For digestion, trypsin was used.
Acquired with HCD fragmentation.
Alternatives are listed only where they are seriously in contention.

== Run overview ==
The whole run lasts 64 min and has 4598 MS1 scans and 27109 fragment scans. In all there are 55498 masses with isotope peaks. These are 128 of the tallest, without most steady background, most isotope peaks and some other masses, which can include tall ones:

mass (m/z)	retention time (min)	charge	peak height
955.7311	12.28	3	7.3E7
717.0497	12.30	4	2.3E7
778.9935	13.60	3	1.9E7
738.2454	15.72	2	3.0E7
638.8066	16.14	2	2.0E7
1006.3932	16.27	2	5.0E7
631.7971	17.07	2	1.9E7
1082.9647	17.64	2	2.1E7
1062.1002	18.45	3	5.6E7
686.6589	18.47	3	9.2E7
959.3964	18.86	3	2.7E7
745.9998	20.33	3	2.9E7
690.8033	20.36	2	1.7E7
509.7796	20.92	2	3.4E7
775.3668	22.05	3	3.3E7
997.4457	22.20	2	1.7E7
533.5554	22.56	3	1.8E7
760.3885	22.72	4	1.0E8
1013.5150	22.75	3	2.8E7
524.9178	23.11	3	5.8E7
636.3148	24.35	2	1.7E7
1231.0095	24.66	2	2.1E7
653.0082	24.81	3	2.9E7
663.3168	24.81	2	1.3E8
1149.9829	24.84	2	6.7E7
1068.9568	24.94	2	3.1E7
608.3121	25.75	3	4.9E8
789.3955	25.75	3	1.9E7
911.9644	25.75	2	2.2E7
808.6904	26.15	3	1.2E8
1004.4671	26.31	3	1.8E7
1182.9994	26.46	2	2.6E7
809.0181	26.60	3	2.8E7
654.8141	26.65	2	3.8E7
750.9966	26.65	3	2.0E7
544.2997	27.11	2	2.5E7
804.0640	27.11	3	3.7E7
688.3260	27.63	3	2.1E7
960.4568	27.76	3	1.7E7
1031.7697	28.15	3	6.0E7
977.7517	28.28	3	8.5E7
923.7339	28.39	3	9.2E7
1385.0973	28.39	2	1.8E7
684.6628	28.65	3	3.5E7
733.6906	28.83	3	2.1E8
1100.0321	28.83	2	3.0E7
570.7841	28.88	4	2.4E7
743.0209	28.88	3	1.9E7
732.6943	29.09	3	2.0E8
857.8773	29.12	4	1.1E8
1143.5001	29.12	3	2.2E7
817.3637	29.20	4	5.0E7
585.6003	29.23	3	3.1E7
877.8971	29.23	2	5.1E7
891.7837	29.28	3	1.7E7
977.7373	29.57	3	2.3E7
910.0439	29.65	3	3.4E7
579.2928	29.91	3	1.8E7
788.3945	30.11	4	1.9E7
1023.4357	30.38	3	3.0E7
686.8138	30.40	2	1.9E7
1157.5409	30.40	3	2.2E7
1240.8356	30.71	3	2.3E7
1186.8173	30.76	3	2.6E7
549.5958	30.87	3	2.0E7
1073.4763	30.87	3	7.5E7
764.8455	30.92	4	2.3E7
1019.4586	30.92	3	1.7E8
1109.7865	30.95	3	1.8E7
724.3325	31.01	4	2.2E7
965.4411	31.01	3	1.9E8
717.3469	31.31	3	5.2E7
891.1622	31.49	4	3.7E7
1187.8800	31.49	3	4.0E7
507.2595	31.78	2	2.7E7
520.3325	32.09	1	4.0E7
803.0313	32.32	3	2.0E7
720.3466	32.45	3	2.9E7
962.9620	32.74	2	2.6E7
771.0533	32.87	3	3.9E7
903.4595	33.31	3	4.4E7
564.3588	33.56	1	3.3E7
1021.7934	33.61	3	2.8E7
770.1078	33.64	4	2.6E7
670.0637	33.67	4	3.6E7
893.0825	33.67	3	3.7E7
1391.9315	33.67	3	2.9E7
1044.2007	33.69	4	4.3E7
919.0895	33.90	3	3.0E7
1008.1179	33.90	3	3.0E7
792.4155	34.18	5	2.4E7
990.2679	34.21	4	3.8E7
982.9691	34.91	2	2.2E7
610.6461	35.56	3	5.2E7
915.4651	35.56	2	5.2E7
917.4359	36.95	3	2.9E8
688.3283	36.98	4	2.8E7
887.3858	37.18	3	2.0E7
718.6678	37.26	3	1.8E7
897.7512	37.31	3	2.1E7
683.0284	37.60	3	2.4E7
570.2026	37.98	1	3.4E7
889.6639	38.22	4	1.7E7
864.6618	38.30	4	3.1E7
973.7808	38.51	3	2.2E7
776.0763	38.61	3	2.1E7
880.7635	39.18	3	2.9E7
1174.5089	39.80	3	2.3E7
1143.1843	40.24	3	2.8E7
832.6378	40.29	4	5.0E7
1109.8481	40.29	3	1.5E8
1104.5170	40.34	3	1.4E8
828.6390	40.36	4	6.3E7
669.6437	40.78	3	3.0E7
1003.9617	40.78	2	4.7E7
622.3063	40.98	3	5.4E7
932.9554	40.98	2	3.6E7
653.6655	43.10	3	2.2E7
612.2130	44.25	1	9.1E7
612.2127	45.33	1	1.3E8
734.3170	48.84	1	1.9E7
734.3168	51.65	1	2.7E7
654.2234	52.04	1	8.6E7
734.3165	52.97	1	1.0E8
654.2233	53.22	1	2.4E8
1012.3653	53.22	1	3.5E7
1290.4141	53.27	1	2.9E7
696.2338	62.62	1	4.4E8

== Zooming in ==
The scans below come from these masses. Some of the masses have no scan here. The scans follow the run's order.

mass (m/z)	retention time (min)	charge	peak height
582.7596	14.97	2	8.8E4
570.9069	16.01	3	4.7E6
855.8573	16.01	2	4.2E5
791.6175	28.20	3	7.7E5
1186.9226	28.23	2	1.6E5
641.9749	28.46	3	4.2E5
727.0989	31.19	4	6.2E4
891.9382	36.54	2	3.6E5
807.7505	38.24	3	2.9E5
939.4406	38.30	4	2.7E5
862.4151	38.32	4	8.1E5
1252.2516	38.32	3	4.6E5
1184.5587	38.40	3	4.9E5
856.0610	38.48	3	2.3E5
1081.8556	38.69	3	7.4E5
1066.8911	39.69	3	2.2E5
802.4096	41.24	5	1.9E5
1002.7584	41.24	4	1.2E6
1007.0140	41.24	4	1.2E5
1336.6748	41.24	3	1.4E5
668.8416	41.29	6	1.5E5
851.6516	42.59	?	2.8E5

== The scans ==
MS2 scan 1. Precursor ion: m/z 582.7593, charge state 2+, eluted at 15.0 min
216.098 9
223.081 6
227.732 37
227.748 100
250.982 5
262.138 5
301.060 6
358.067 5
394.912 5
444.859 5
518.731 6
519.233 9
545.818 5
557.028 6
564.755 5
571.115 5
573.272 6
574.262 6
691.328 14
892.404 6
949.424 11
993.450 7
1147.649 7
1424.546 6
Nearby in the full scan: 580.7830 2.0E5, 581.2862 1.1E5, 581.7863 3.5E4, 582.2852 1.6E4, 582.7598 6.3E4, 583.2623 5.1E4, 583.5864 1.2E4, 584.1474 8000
Assignments:
- 262.138: y2 +DK
- 691.328: y7
- 892.404: y10 +GGS
- 949.424: y11 +G
- 518.731: y12^2+ +S
- 216.098: b3 +GAS
Suggested sequence: GASGGGSGGDSLDK
Assignment confidence: 90%

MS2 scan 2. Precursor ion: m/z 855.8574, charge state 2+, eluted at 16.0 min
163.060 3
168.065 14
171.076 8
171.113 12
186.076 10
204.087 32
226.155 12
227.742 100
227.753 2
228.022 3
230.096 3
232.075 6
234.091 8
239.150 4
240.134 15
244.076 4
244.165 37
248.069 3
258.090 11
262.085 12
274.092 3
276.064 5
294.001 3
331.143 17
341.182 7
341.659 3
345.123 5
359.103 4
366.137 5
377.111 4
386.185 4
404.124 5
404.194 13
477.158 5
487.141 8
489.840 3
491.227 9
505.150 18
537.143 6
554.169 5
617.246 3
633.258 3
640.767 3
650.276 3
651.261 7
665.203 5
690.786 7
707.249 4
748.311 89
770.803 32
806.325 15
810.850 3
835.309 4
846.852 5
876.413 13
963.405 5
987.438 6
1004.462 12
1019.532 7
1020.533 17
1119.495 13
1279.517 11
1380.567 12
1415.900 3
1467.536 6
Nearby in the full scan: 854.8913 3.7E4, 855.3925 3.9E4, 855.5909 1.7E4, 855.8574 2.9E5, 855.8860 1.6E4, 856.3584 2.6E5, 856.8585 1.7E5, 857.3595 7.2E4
Assignments:
- 244.165: y2 +PK
- 404.194: y3 +C[Carbamidomethyl]
- 491.227: y4 +S
- 651.261: y5 +C[Carbamidomethyl]
- 748.311: y6 +P
- 876.413: y7 +K
- 1004.462: y8 +Q
- 1119.495: y9 +D
- 1279.517: y10 +C[Carbamidomethyl]
- 1380.567: y11 +T
- 690.786: y11^2+
- 770.803: y12^2+ +C[Carbamidomethyl]
- 806.325: y13^2+ +A
- 171.113: b2 +VA
- 331.143: b3 +C[Carbamidomethyl]
- 707.249: b6 +TC[Carbamidomethyl]D
- 835.309: b7 +Q
- 963.405: b8 +K
- 1467.536: b12
- 226.155: y2-18
- 386.185: y3-18
- 987.438: y8-17
- 846.852: precursor-18^2+
- 230.096: internal PC[Carbamidomethyl]-28
- 232.075: internal AC[Carbamidomethyl]
- 234.091: internal C[Carbamidomethyl]T-28
- 244.076: internal C[Carbamidomethyl]T-18
- 248.069: internal C[Carbamidomethyl]S
- 258.090: internal PC[Carbamidomethyl]
- 262.085: internal C[Carbamidomethyl]T
- 276.064: internal C[Carbamidomethyl]D
- 345.123: internal PC[Carbamidomethyl]S
- 359.103: internal TC[Carbamidomethyl]D-18
- 377.111: internal TC[Carbamidomethyl]D
- 404.124: internal C[Carbamidomethyl]DQ
- 505.150: internal PC[Carbamidomethyl]SC[Carbamidomethyl]
- 537.143: internal C[Carbamidomethyl]TC[Carbamidomethyl]D
Suggested sequence: VAC[Carbamidomethyl]TC[Carbamidomethyl]DQKPC[Carbamidomethyl]SC[Carbamidomethyl]PK
Assignment confidence: 99%

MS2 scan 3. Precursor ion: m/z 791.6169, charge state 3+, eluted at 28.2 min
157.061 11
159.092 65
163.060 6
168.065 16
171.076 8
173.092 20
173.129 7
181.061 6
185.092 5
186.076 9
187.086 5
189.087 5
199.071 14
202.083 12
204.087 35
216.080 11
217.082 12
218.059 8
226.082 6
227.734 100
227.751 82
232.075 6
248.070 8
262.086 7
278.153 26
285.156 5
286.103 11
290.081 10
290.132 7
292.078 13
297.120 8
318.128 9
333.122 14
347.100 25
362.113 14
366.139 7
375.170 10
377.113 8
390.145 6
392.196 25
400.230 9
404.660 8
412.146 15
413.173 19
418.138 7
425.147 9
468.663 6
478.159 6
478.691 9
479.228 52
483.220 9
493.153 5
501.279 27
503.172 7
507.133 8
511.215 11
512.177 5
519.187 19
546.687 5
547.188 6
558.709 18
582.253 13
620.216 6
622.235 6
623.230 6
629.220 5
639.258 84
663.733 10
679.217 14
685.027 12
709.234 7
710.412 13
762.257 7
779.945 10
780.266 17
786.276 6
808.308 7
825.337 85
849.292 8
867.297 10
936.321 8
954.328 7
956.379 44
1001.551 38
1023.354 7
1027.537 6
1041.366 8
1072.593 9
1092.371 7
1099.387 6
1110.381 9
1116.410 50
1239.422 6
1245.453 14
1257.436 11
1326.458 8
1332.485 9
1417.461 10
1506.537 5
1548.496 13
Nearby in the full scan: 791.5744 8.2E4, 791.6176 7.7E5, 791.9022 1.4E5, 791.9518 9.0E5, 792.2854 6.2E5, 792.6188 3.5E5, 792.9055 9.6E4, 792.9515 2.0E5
Assignments:
- 278.153: y2 +MK
- 392.196: y3 +N
- 479.228: y4 +S
- 639.258: y5 +C[Carbamidomethyl]
- 825.337: y6 +W
- 413.173: y6^2+
- 956.379: y7 +M
- 478.691: y7^2+
- 1116.410: y8 +C[Carbamidomethyl]
- 558.709: y8^2+
- 1245.453: y9 +E
- 623.230: y9^2+
- 1332.485: y10 +S
- 1506.537: y12 +SS
- 173.092: b2 +TA
- 333.122: b3 +C[Carbamidomethyl]
- 390.145: b4 +G
- 519.187: b5 +E
- 679.217: b6 +C[Carbamidomethyl]
- 780.266: b7 +T
- 867.297: b8 +S
- 954.328: b9 +S
- 1041.366: b10 +S
- 1257.436: b12 +SE
- 1417.461: b13 +C[Carbamidomethyl]
- 1548.496: b14 +M
- 375.170: y3-17
- 622.235: y5-17
- 808.308: y6-17
- 404.660: y6-17^2+
- 1099.387: y8-17
- 1092.371: y18-17^2+
- 762.257: b7-18
- 849.292: b8-18
- 936.321: b9-18
- 1023.354: b10-18
- 1110.381: b11-18
- 1239.422: b12-18
- 171.076: internal TS-18
- 189.087: internal TS
- 199.071: internal SE-18
- 202.083: internal SN
- 217.082: internal SE
- 218.059: internal C[Carbamidomethyl]G
- 232.075: internal AC[Carbamidomethyl]
- 248.070: internal C[Carbamidomethyl]S
- 262.086: internal C[Carbamidomethyl]T
- 290.081: internal EC[Carbamidomethyl]
- 290.132: internal MW-28
- 292.078: internal C[Carbamidomethyl]M
- 318.128: internal MW
- 347.100: internal C[Carbamidomethyl]GE
- 362.113: internal C[Carbamidomethyl]SN
- 377.113: internal SEC[Carbamidomethyl]
- 418.138: internal AC[Carbamidomethyl]GE
- 478.159: internal C[Carbamidomethyl]MW
- 493.153: internal C[Carbamidomethyl]SNM
- 507.133: internal C[Carbamidomethyl]GEC[Carbamidomethyl]
- 159.092: immonium W
Suggested sequence: TAC[Carbamidomethyl]GEC[Carbamidomethyl]TSSSSEC[Carbamidomethyl]MWC[Carbamidomethyl]SNMK
Assignment confidence: 99%

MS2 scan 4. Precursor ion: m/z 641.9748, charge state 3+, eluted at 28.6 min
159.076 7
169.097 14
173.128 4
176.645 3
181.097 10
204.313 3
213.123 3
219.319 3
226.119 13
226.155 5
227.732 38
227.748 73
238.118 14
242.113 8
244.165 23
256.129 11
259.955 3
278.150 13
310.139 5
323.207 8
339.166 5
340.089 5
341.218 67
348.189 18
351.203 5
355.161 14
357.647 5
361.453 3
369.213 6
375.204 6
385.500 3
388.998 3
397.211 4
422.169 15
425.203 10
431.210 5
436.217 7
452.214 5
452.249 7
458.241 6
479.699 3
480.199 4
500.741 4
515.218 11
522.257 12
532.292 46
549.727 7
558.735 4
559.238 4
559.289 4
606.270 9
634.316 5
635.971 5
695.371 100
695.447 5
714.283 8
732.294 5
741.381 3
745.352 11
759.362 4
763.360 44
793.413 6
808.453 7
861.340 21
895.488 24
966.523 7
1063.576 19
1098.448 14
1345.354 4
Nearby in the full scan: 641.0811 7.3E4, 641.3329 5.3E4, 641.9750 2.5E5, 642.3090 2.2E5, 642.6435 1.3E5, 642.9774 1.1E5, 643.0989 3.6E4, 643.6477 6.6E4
Assignments:
- 244.165: y2 +PK
- 341.218: y3 +P
- 695.371: y6 +PQE
- 348.189: y6^2+
- 808.453: y7 +L
- 895.488: y8 +S
- 966.523: y9 +A
- 1063.576: y10 +P
- 532.292: y10^2+
- 159.076: b2 +SA
- 340.089: b3 +T[Phospho]
- 732.294: b7
- 861.340: b8 +E
- 226.155: y2-18
- 323.207: y3-18
- 452.249: y4-18
- 242.113: b3-98
- 339.166: b4-98
- 436.217: b5-98
- 634.316: b7-98
- 714.283: b7-18
- 763.360: b8-98
- 1098.448: b11-18
- 635.971: precursor-18^3+
- 169.097: internal PA
- 226.119: internal PQ
- 238.118: internal PAS-18
- 256.129: internal PAS
- 355.161: internal PQE
- 369.213: internal PASL
- 425.203: internal PPTE
- 452.214: internal PQEP
- 522.257: internal PPPTE
Suggested sequence: SAT[Phospho]PPPTEPASLPQEPPK
Assignment confidence: 85%
Also possible: S[Phospho]ATPPPTEPASLPQEPPK (15%)
These differ only in where the modification sits.

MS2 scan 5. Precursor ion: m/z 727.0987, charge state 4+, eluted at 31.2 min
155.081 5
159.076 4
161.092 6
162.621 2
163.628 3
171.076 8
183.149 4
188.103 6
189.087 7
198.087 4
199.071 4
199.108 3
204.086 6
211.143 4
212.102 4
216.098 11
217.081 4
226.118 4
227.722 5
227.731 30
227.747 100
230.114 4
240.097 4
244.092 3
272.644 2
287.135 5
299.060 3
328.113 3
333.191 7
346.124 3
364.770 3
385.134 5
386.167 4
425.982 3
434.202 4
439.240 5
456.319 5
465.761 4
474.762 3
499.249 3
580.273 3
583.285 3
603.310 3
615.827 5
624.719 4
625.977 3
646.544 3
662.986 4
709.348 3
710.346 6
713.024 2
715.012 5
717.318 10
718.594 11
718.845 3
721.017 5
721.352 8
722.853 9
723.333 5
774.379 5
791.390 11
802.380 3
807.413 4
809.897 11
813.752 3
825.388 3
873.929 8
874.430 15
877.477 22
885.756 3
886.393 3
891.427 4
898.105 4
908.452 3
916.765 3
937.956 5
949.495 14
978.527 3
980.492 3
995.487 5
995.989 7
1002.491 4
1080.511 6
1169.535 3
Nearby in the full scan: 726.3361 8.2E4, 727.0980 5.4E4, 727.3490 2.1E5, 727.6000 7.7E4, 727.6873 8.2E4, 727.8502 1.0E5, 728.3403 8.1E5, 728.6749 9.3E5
Assignments:
- 333.191: y2 +WK
- 717.318: y6
- 710.346: y13^2+
- 774.379: y14^2+ +Q
- 809.897: y15^2+ +A
- 873.929: y16^2+ +Q
- 937.956: y17^2+ +Q
- 721.017: y20^3+ +GTQ
- 216.098: b2 +NT
- 198.087: b2-18
- 199.071: b2-17
- 386.167: b4-18
- 499.249: b5-18
- 886.393: b9-17
- 188.103: a2
- 721.352: y20^3+ M+1
- 874.430: y16^2+ M+1
Suggested sequence: NTSTINNGTQQQAQSMAATIKPGDDWK
Assignment confidence: 90%

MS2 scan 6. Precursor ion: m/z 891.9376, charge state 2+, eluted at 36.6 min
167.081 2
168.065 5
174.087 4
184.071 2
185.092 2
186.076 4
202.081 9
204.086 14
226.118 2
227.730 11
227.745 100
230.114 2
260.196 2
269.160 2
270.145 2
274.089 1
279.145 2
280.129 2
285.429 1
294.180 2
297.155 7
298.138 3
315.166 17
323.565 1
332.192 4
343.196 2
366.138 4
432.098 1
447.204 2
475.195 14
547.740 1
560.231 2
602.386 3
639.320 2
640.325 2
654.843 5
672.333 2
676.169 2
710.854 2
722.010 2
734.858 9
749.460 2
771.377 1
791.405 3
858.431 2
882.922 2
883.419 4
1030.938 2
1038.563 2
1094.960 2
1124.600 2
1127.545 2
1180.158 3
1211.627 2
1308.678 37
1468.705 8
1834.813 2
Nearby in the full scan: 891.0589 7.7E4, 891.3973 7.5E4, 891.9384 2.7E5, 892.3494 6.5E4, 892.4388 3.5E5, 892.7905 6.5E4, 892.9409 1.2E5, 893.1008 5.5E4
Assignments:
- 260.196: y2 +LK
- 602.386: y5 +TQL
- 749.460: y6 +F
- 1124.600: y10
- 1211.627: y11 +S
- 1308.678: y12 +P
- 654.843: y12^2+
- 1468.705: y13 +C[Carbamidomethyl]
- 734.858: y13^2+
- 791.405: y14^2+ +L
- 202.081: b2 +NS
- 315.166: b3 +L
- 475.195: b4 +C[Carbamidomethyl]
- 184.071: b2-18
- 297.155: b3-18
- 298.138: b3-17
- 174.087: a2
- 447.204: a4
- 882.922: precursor-18^2+
- 883.419: precursor-17^2+
- 167.081: internal PS-18
- 185.092: internal PS
- 230.114: internal TQ
- 343.196: internal TQL
- 560.231: internal PSSSNS
Suggested sequence: NSLC[Carbamidomethyl]PSSSNSFTQLLK
Assignment confidence: 99%

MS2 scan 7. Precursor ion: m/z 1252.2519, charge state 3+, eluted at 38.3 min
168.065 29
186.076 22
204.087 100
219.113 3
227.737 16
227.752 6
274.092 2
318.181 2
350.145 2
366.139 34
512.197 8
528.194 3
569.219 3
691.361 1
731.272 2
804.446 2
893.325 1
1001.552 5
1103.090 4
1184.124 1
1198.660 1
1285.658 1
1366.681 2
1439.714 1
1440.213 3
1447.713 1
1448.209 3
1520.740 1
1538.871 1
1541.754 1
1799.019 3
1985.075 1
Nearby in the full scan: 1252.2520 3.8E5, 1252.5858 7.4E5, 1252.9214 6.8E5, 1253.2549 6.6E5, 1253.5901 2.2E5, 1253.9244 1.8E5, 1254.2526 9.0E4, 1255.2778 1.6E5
Assignments:
- 219.113: b2 +FA
- 318.181: b3 +V
- 1198.660: b11
- 1538.871: b14 +LNI
- 168.065: ox HexNAc-2H2O
- 186.076: ox HexNAc-H2O
- 204.087: ox HexNAc
- 366.139: ox HexHexNAc
- 512.197: ox HexHexNAcFuc
- 528.194: ox Hex2HexNAc
- 1001.552: Y1^2+
- 1103.090: Y2^2+
- 1184.124: Y3^2+
- 1799.019: Y0
Suggested sequence: FAVLANNNLQILNINK with an N-glycan of about 1956 Da, composition not settled
Assignment confidence: 90%

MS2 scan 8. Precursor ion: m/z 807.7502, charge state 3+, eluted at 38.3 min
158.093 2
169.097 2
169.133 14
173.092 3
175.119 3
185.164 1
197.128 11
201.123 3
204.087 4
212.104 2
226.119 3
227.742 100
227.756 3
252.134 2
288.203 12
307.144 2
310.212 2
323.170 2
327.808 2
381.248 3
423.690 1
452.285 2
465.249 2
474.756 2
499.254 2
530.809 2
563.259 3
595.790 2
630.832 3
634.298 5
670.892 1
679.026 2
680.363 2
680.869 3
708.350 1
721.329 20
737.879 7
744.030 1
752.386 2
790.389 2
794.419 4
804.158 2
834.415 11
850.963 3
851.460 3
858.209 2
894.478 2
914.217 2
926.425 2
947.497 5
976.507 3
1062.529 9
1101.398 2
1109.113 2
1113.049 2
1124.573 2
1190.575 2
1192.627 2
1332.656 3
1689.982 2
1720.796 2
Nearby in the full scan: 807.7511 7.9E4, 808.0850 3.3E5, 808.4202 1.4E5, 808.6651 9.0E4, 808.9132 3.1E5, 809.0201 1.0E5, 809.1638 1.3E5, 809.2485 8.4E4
Assignments:
- 175.119: y1 +R
- 288.203: y2 +I
- 563.259: y4 +C[Carbamidomethyl]D
- 634.298: y5 +A
- 721.329: y6 +S
- 834.415: y7 +I
- 947.497: y8 +L
- 1062.529: y9 +D
- 1332.656: y13
- 197.128: b2 +PV
- 310.212: b3 +I
- 381.248: b4 +A
- 452.285: b5 +A
- 976.507: b10
- 630.832: b14^2+
- 680.363: b15^2+ +V
- 737.879: b16^2+ +D
- 794.419: b17^2+ +L
- 850.963: b18^2+ +I
- 894.478: b19^2+ +S
- 158.093: y1-17
- 465.249: y8-18^2+
- 169.133: a2
- 201.123: internal IS
- 851.460: b18^2+ M+1
Suggested sequence: PVIAAIHGGC[Carbamidomethyl]IGGGVDLISAC[Carbamidomethyl]DIR
Assignment confidence: 99%

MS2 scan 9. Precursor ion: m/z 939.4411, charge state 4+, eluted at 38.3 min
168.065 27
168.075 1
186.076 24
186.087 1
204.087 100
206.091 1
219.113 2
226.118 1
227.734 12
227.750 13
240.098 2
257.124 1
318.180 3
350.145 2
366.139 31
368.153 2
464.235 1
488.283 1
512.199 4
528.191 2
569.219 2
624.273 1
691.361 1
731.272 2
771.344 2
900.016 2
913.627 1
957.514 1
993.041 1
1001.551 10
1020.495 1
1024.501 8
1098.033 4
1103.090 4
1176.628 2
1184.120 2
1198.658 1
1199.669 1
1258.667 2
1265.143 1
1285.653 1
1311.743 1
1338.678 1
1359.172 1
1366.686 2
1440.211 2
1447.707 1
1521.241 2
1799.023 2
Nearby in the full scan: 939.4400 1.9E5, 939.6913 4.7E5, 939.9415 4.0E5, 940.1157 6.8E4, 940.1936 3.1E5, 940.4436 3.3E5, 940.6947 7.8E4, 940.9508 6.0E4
Assignments:
- 488.283: y4
- 219.113: b2 +FA
- 318.180: b3 +V
- 957.514: b9
- 1198.658: b11 +QI
- 1311.743: b12 +L
- 168.065: ox HexNAc-2H2O
- 186.076: ox HexNAc-H2O
- 204.087: ox HexNAc
- 366.139: ox HexHexNAc
- 512.199: ox HexHexNAcFuc
- 528.191: ox Hex2HexNAc
- 900.016: Y0^2+
- 1001.551: Y1^2+
- 1103.090: Y2^2+
- 1184.120: Y3^2+
- 1265.143: Y4^2+
- 1799.023: Y0
- 186.087: internal AN
- 1199.669: b11 M+1
Suggested sequence: FAVLANNNLQILNINK with an N-glycan of about 1956 Da, composition not settled
Assignment confidence: 90%

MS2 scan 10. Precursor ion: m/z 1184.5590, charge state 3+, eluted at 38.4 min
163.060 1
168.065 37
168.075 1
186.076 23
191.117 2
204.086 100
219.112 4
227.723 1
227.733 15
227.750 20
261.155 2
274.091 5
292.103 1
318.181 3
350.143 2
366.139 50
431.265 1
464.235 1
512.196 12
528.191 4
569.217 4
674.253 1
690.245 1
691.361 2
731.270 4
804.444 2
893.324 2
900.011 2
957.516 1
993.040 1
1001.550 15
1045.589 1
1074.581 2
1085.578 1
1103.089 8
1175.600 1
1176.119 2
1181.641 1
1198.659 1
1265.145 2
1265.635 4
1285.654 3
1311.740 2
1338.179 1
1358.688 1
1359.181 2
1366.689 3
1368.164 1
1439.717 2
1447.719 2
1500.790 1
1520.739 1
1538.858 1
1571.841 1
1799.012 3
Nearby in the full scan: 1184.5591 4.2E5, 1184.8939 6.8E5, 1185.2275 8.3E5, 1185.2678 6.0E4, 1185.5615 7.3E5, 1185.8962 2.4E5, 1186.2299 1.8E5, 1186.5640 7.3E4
Assignments:
- 261.155: y2 +NK
- 219.112: b2 +FA
- 318.181: b3 +V
- 431.265: b4 +L
- 957.516: b9
- 1085.578: b10 +Q
- 1198.659: b11 +I
- 1311.740: b12 +L
- 1538.858: b14 +NI
- 1181.641: b11-17
- 191.117: a2
- 168.065: ox HexNAc-2H2O
- 186.076: ox HexNAc-H2O
- 204.086: ox HexNAc
- 366.139: ox HexHexNAc
- 512.196: ox HexHexNAcFuc
- 528.191: ox Hex2HexNAc
- 900.011: Y0^2+
- 1001.550: Y1^2+
- 1074.581: Y1+Fuc^2+
- 1103.089: Y2^2+
- 1176.119: Y2+Fuc^2+
- 1265.145: Y4^2+
- 1799.012: Y0
Suggested sequence: FAVLANNNLQILNINK carrying about 1753 Da of N-glycan of unsettled composition
Assignment confidence: 90%

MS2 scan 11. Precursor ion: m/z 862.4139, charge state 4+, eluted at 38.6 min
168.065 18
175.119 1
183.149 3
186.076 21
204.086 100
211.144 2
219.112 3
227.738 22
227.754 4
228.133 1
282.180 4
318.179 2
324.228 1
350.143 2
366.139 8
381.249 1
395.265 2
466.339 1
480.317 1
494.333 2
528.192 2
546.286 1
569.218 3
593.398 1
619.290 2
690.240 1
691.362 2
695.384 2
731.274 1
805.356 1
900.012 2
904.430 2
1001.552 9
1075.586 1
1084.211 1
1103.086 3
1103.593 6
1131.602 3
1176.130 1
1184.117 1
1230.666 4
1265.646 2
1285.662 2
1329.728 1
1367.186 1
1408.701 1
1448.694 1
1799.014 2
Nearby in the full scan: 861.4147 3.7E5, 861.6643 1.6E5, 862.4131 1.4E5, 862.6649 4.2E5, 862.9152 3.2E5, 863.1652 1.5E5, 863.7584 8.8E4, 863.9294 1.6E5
Assignments: nothing assigned
Suggested sequence: unknown

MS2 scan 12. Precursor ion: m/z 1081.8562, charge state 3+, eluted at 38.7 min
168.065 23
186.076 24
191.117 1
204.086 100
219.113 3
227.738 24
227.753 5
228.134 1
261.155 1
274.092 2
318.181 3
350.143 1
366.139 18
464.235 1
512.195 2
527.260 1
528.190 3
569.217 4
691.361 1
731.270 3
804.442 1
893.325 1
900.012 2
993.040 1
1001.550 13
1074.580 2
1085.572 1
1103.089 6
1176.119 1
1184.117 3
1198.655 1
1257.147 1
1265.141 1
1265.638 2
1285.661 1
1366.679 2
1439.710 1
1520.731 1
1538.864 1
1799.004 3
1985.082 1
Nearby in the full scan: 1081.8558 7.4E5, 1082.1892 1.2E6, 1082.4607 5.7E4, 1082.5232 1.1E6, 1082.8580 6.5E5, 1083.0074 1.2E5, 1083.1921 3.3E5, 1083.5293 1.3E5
Assignments:
- 261.155: y2 +NK
- 219.113: b2 +FA
- 318.181: b3 +V
- 1085.572: b10
- 1198.655: b11 +I
- 1538.864: b14 +LNI
- 191.117: a2
- 168.065: ox HexNAc-2H2O
- 186.076: ox HexNAc-H2O
- 204.086: ox HexNAc
- 366.139: ox HexHexNAc
- 512.195: ox HexHexNAcFuc
- 528.190: ox Hex2HexNAc
- 900.012: Y0^2+
- 1001.550: Y1^2+
- 1074.580: Y1+Fuc^2+
- 1103.089: Y2^2+
- 1176.119: Y2+Fuc^2+
- 1184.117: Y3^2+
- 1265.141: Y4^2+
- 1799.004: Y0
- 228.134: internal NL
- 1265.638: Y4^2+ M+1
Suggested sequence: FAVLANNNLQILNIN[Glycan:HexNAc4Hex3Fuc1]K
Assignment confidence: 90%

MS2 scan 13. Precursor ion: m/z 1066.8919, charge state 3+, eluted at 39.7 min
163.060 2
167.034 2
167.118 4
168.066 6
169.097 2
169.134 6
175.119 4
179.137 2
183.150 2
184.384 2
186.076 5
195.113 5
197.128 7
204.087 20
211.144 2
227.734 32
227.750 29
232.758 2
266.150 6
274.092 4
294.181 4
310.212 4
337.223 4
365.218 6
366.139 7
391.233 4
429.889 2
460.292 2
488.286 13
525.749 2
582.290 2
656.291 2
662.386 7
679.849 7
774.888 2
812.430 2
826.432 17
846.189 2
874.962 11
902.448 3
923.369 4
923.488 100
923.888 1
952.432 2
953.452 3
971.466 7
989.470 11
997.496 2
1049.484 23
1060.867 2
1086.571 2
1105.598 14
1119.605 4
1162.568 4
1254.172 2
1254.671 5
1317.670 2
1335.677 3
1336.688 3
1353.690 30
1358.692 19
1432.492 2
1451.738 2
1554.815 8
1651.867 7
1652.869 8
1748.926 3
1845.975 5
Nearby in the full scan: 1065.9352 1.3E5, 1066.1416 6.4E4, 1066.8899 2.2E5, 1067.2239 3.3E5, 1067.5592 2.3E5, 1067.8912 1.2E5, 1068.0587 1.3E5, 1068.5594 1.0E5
Assignments:
- 175.119: y1 +R
- 952.432: y9
- 1049.484: y10 +P
- 1162.568: y11 +L
- 1358.692: y13 +PV
- 679.849: y13^2+
- 1554.815: y15 +PV
- 1651.867: y16 +P
- 826.432: y16^2+
- 1748.926: y17 +P
- 874.962: y17^2+
- 1845.975: y18 +P
- 923.488: y18^2+
- 1105.598: y22^2+
- 1254.172: y25^2+ +PLS
- 902.448: b9
- 989.470: b10 +S
- 1353.690: b14
- 169.097: b2-18
- 971.466: b10-18
- 1335.677: b14-18
- 167.118: internal PP-28
- 169.134: internal VP-28
- 183.150: internal PL-28
- 195.113: internal PP
- 197.128: internal VP
- 211.144: internal PL
- 266.150: internal PPA
- 294.181: internal VPP
- 310.212: internal PVL
- 365.218: internal PPAV
- 391.233: internal VPPP
- 488.286: internal PPPPV
- 1254.671: y25^2+ M+1
- 1336.688: b14-18 M+1
- 1652.869: y16 M+1
Suggested sequence: VSTETSSPLSPPAVPPPPVPVLPGTSSSQTER
Assignment confidence: 90%

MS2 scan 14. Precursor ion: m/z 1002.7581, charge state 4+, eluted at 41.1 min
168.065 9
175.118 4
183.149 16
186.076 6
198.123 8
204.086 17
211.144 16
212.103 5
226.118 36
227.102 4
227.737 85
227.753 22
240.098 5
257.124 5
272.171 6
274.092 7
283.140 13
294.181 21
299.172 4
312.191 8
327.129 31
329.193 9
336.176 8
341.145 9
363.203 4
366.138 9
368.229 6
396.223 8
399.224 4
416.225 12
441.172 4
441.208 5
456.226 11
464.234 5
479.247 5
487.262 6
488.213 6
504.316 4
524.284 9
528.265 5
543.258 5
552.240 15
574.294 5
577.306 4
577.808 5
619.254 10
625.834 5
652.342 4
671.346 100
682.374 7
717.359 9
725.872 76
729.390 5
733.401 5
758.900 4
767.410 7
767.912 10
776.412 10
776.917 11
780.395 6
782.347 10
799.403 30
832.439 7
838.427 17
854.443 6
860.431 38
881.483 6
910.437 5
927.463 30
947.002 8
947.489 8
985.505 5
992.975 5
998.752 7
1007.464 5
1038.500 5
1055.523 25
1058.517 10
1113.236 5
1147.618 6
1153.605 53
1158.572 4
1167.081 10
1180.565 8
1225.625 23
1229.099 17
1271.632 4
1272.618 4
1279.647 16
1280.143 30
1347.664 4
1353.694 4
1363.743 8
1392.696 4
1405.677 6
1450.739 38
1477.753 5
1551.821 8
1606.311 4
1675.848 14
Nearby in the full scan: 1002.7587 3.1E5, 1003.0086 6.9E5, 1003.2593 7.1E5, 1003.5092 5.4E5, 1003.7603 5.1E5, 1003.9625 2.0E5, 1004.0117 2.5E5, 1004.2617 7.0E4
Assignments:
- 175.118: y1 +R
- 272.171: y2 +P
- 329.193: y3 +G
- 416.225: y4 +S
- 487.262: y5 +A
- 574.294: y6 +S
- 671.346: y7 +P
- 336.176: y7^2+
- 799.403: y8 +Q
- 927.463: y9 +Q
- 464.234: y9^2+
- 1055.523: y10 +Q
- 528.265: y10^2+
- 1225.625: y12 +GL
- 1353.694: y13 +Q
- 1450.739: y14 +P
- 725.872: y14^2+
- 1675.848: y16 +PQ
- 838.427: y16^2+
- 1058.517: y21^2+
- 1180.565: y23^2+ +IM
- 1229.099: y24^2+ +P
- 1272.618: y25^2+ +S
- 1477.753: y29^2+
- 729.390: b6
- 860.431: b7 +M
- 479.247: b8^2+ +P
- 1153.605: b10 +PV
- 577.306: b10^2+
- 625.834: b11^2+ +P
- 1363.743: b12 +I
- 682.374: b12^2+
- 1551.821: b14 +TS
- 776.412: b14^2+
- 881.483: b16^2+ +PI
- 947.002: b17^2+ +M
- 1167.081: b22^2+
- 1279.647: b24^2+ +PQ
- 910.437: y9-17
- 1038.500: y10-17
- 717.359: y14-17^2+
- 992.975: y20-17^2+
- 767.410: b14-18^2+
- 1158.572: b22-17^2+
- 832.439: a7
- 183.149: internal LP-28
- 198.123: internal PQ-28
- 211.144: internal LP
- 212.103: internal NP
- 226.118: internal PQ
- 227.102: internal PE
- 257.124: internal QQ
- 283.140: internal PQG
- 294.181: internal PPV
- 299.172: internal QGL
- 312.191: internal PIT
- 327.129: internal PGGD
- 341.145: internal PEN
- 396.223: internal PQGL
- 399.224: internal PITS
- 441.208: internal QQPS
- 456.226: internal PIMN
- 488.213: internal PENF
- 504.316: internal PPVPI
- 524.284: internal PQGLQ
- 552.240: internal PGGDPQ
- 619.254: internal PENFM
- 652.342: internal PQGLQQ
- 577.808: b10^2+ M+1
- 767.912: b14-18^2+ M+1
- 776.917: b14^2+ M+1
- 1280.143: b24^2+ M+1
Suggested sequence: KLPENFMPPVPITSPIMNPGGDPQPQGLQQQPSASGPR
Assignment confidence: 99%

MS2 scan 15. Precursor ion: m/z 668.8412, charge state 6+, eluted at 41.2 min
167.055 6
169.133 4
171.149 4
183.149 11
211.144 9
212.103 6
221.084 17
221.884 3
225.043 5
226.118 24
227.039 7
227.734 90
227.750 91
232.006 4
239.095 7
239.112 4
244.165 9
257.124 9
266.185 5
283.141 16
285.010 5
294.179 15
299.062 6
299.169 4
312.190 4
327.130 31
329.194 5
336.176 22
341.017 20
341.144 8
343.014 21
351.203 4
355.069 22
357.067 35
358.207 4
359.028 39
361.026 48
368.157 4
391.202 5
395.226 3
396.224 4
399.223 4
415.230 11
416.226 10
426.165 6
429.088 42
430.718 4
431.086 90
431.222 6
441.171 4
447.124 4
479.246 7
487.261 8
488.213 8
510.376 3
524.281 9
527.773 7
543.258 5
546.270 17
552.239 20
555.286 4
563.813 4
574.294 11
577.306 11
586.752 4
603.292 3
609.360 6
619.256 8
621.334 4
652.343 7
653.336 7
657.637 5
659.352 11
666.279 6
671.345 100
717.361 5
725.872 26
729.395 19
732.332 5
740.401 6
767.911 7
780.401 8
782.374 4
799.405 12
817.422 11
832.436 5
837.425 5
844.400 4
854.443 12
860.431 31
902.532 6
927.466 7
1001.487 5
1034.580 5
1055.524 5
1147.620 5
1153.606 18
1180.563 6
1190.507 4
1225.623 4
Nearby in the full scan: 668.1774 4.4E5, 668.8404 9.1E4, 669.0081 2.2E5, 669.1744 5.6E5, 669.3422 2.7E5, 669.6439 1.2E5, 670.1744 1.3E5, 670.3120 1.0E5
The same neutral mass as scan 14, in a different charge state and at about the same time. Shared peaks include that scan's y7, y7^2+, y8, y9, y10, y12, y14^2+ and y23^2+.
Assignments:
- 329.194: y3 +GPR
- 416.226: y4 +S
- 487.261: y5 +A
- 574.294: y6 +S
- 671.345: y7 +P
- 336.176: y7^2+
- 799.405: y8 +Q
- 927.466: y9 +Q
- 1055.524: y10 +Q
- 1225.623: y12 +GL
- 725.872: y14^2+ +PQ
- 1001.487: y20^2+
- 1180.563: y23^2+ +IMN
- 729.395: b6
- 860.431: b7 +M
- 430.718: b7^2+
- 479.246: b8^2+ +P
- 527.773: b9^2+ +P
- 1153.606: b10 +V
- 577.306: b10^2+
- 653.336: y7-18
- 782.374: y8-17
- 391.202: y8-18^2+
- 717.361: y14-17^2+
- 832.436: a7
- 212.103: internal PGG
- 283.141: internal PQG
- 294.179: internal PPV
- 299.169: internal QGL
- 312.190: internal PIT
- 327.130: internal PGGD
- 341.144: internal PEN
- 396.224: internal PQGL
- 399.223: internal PITS
- 488.213: internal PENF
- 524.281: internal PQGLQ
- 552.239: internal PGGDPQ
- 609.360: internal PITSPI
- 619.256: internal PENFM
- 621.334: internal PQPQGL
- 652.343: internal PQGLQQ
Suggested sequence: KLPENFMPPVPITSPIMNPGGDPQPQGLQQQPSASGPR
Assignment confidence: 90%
Probably co-isolated: YFDSFGDLSSASAIMGNPK, 3+, precursor 669.64. Ions: y2 244.165, y3 358.207, y4 415.230, b3 426.165, y5 546.270, y6 659.352, y8 817.422

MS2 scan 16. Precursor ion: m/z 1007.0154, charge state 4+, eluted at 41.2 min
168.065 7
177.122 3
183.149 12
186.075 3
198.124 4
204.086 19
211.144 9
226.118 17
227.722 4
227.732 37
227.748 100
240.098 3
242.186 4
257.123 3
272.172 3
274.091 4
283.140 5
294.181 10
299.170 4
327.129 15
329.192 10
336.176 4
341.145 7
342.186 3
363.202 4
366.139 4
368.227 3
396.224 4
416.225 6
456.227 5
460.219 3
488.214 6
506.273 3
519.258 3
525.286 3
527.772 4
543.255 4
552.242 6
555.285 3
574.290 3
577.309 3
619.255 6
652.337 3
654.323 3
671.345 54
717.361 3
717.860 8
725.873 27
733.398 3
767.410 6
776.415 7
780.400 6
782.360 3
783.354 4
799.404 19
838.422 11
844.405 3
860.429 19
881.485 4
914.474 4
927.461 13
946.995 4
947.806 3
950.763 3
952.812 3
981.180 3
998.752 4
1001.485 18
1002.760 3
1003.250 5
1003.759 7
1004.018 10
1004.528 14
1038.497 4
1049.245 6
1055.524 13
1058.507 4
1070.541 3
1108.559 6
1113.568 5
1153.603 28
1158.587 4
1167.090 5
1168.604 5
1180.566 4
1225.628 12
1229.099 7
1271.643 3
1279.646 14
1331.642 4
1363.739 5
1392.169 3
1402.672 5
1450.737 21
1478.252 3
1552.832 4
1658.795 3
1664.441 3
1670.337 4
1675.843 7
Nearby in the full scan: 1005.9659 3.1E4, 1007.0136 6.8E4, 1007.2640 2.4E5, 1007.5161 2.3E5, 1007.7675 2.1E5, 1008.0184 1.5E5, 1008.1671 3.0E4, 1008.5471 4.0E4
Assignments:
- 272.172: y2 +PR
- 329.192: y3 +G
- 416.225: y4 +S
- 574.290: y6 +SA
- 671.345: y7 +P
- 336.176: y7^2+
- 799.404: y8 +Q
- 927.461: y9 +Q
- 1055.524: y10 +Q
- 1168.604: y11 +L
- 1225.628: y12 +G
- 1450.737: y14 +PQ
- 725.873: y14^2+
- 1675.843: y16 +PQ
- 838.422: y16^2+
- 1001.485: y20^2+
- 1058.507: y21^2+ +N
- 242.186: b2 +KL
- 860.429: b7
- 527.772: b9^2+ +PP
- 1153.603: b10 +V
- 577.309: b10^2+
- 1363.739: b12 +PI
- 776.415: b14^2+ +TS
- 881.485: b16^2+ +PI
- 654.323: y7-17
- 1038.497: y10-17
- 717.361: y14-17^2+
- 519.258: b9-17^2+
- 767.410: b14-18^2+
- 1108.559: b21-18^2+
- 183.149: internal LP-28
- 198.124: internal PQ-28
- 211.144: internal LP
- 226.118: internal PQ
- 257.123: internal QQ
- 283.140: internal PQG
- 294.181: internal PPV
- 299.170: internal QGL
- 327.129: internal PGGD
- 341.145: internal PEN
- 396.224: internal PQGL
- 488.214: internal PENF
- 552.242: internal PGGDPQ
- 619.255: internal PENFM
- 652.337: internal PQGLQQ
- 717.860: y14-17^2+ M+1
Suggested sequence: KLPENFMPPVPITSPIM[Oxidation]NPGGDPQPQGLQQQPSASGPR picked at isotope +1
Assignment confidence: 40%
Also possible: KLPENFMPPVPITSPIMNP[Oxidation]GGDPQPQGLQQQPSASGPR picked at isotope +1 (35%); KLPENFMPPVPITSP[Oxidation]IMNPGGDPQPQGLQQQPSASGPR picked at isotope +1 (10%)
These differ only in where the modification sits.

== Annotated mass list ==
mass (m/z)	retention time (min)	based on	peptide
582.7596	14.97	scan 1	GASGGGSGGDSLDK
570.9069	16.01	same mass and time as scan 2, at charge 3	VAC[Carbamidomethyl]TC[Carbamidomethyl]DQKPC[Carbamidomethyl]SC[Carbamidomethyl]PK
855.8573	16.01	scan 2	VAC[Carbamidomethyl]TC[Carbamidomethyl]DQKPC[Carbamidomethyl]SC[Carbamidomethyl]PK
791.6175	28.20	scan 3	TAC[Carbamidomethyl]GEC[Carbamidomethyl]TSSSSEC[Carbamidomethyl]MWC[Carbamidomethyl]SNMK
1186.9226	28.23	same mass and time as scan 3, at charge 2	TAC[Carbamidomethyl]GEC[Carbamidomethyl]TSSSSEC[Carbamidomethyl]MWC[Carbamidomethyl]SNMK
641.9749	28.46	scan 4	SAT[Phospho]PPPTEPASLPQEPPK (site uncertain)
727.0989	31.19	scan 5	NTSTINNGTQQQAQSMAATIKPGDDWK
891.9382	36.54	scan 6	NSLC[Carbamidomethyl]PSSSNSFTQLLK
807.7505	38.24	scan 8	PVIAAIHGGC[Carbamidomethyl]IGGGVDLISAC[Carbamidomethyl]DIR
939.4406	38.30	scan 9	FAVLANNNLQILNINK plus an N-glycan near 1956 Da; its composition is open
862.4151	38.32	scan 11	unlabelled
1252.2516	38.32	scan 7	FAVLANNNLQILNINK carrying about 1956 Da of N-glycan of unsettled composition
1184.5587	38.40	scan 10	FAVLANNNLQILNINK with an N-glycan of about 1753 Da, composition not settled
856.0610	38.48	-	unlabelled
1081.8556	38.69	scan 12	FAVLANNNLQILNIN[Glycan:HexNAc4Hex3Fuc1]K
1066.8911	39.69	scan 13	VSTETSSPLSPPAVPPPPVPVLPGTSSSQTER
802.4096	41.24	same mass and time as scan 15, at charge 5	KLPENFMPPVPITSPIMNPGGDPQPQGLQQQPSASGPR
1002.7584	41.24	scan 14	KLPENFMPPVPITSPIMNPGGDPQPQGLQQQPSASGPR
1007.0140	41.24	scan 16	KLPENFMPPVPITSPIM[Oxidation]NPGGDPQPQGLQQQPSASGPR picked at isotope +1 (site uncertain)
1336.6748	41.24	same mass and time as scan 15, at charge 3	KLPENFMPPVPITSPIMNPGGDPQPQGLQQQPSASGPR
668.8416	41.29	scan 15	KLPENFMPPVPITSPIMNPGGDPQPQGLQQQPSASGPR
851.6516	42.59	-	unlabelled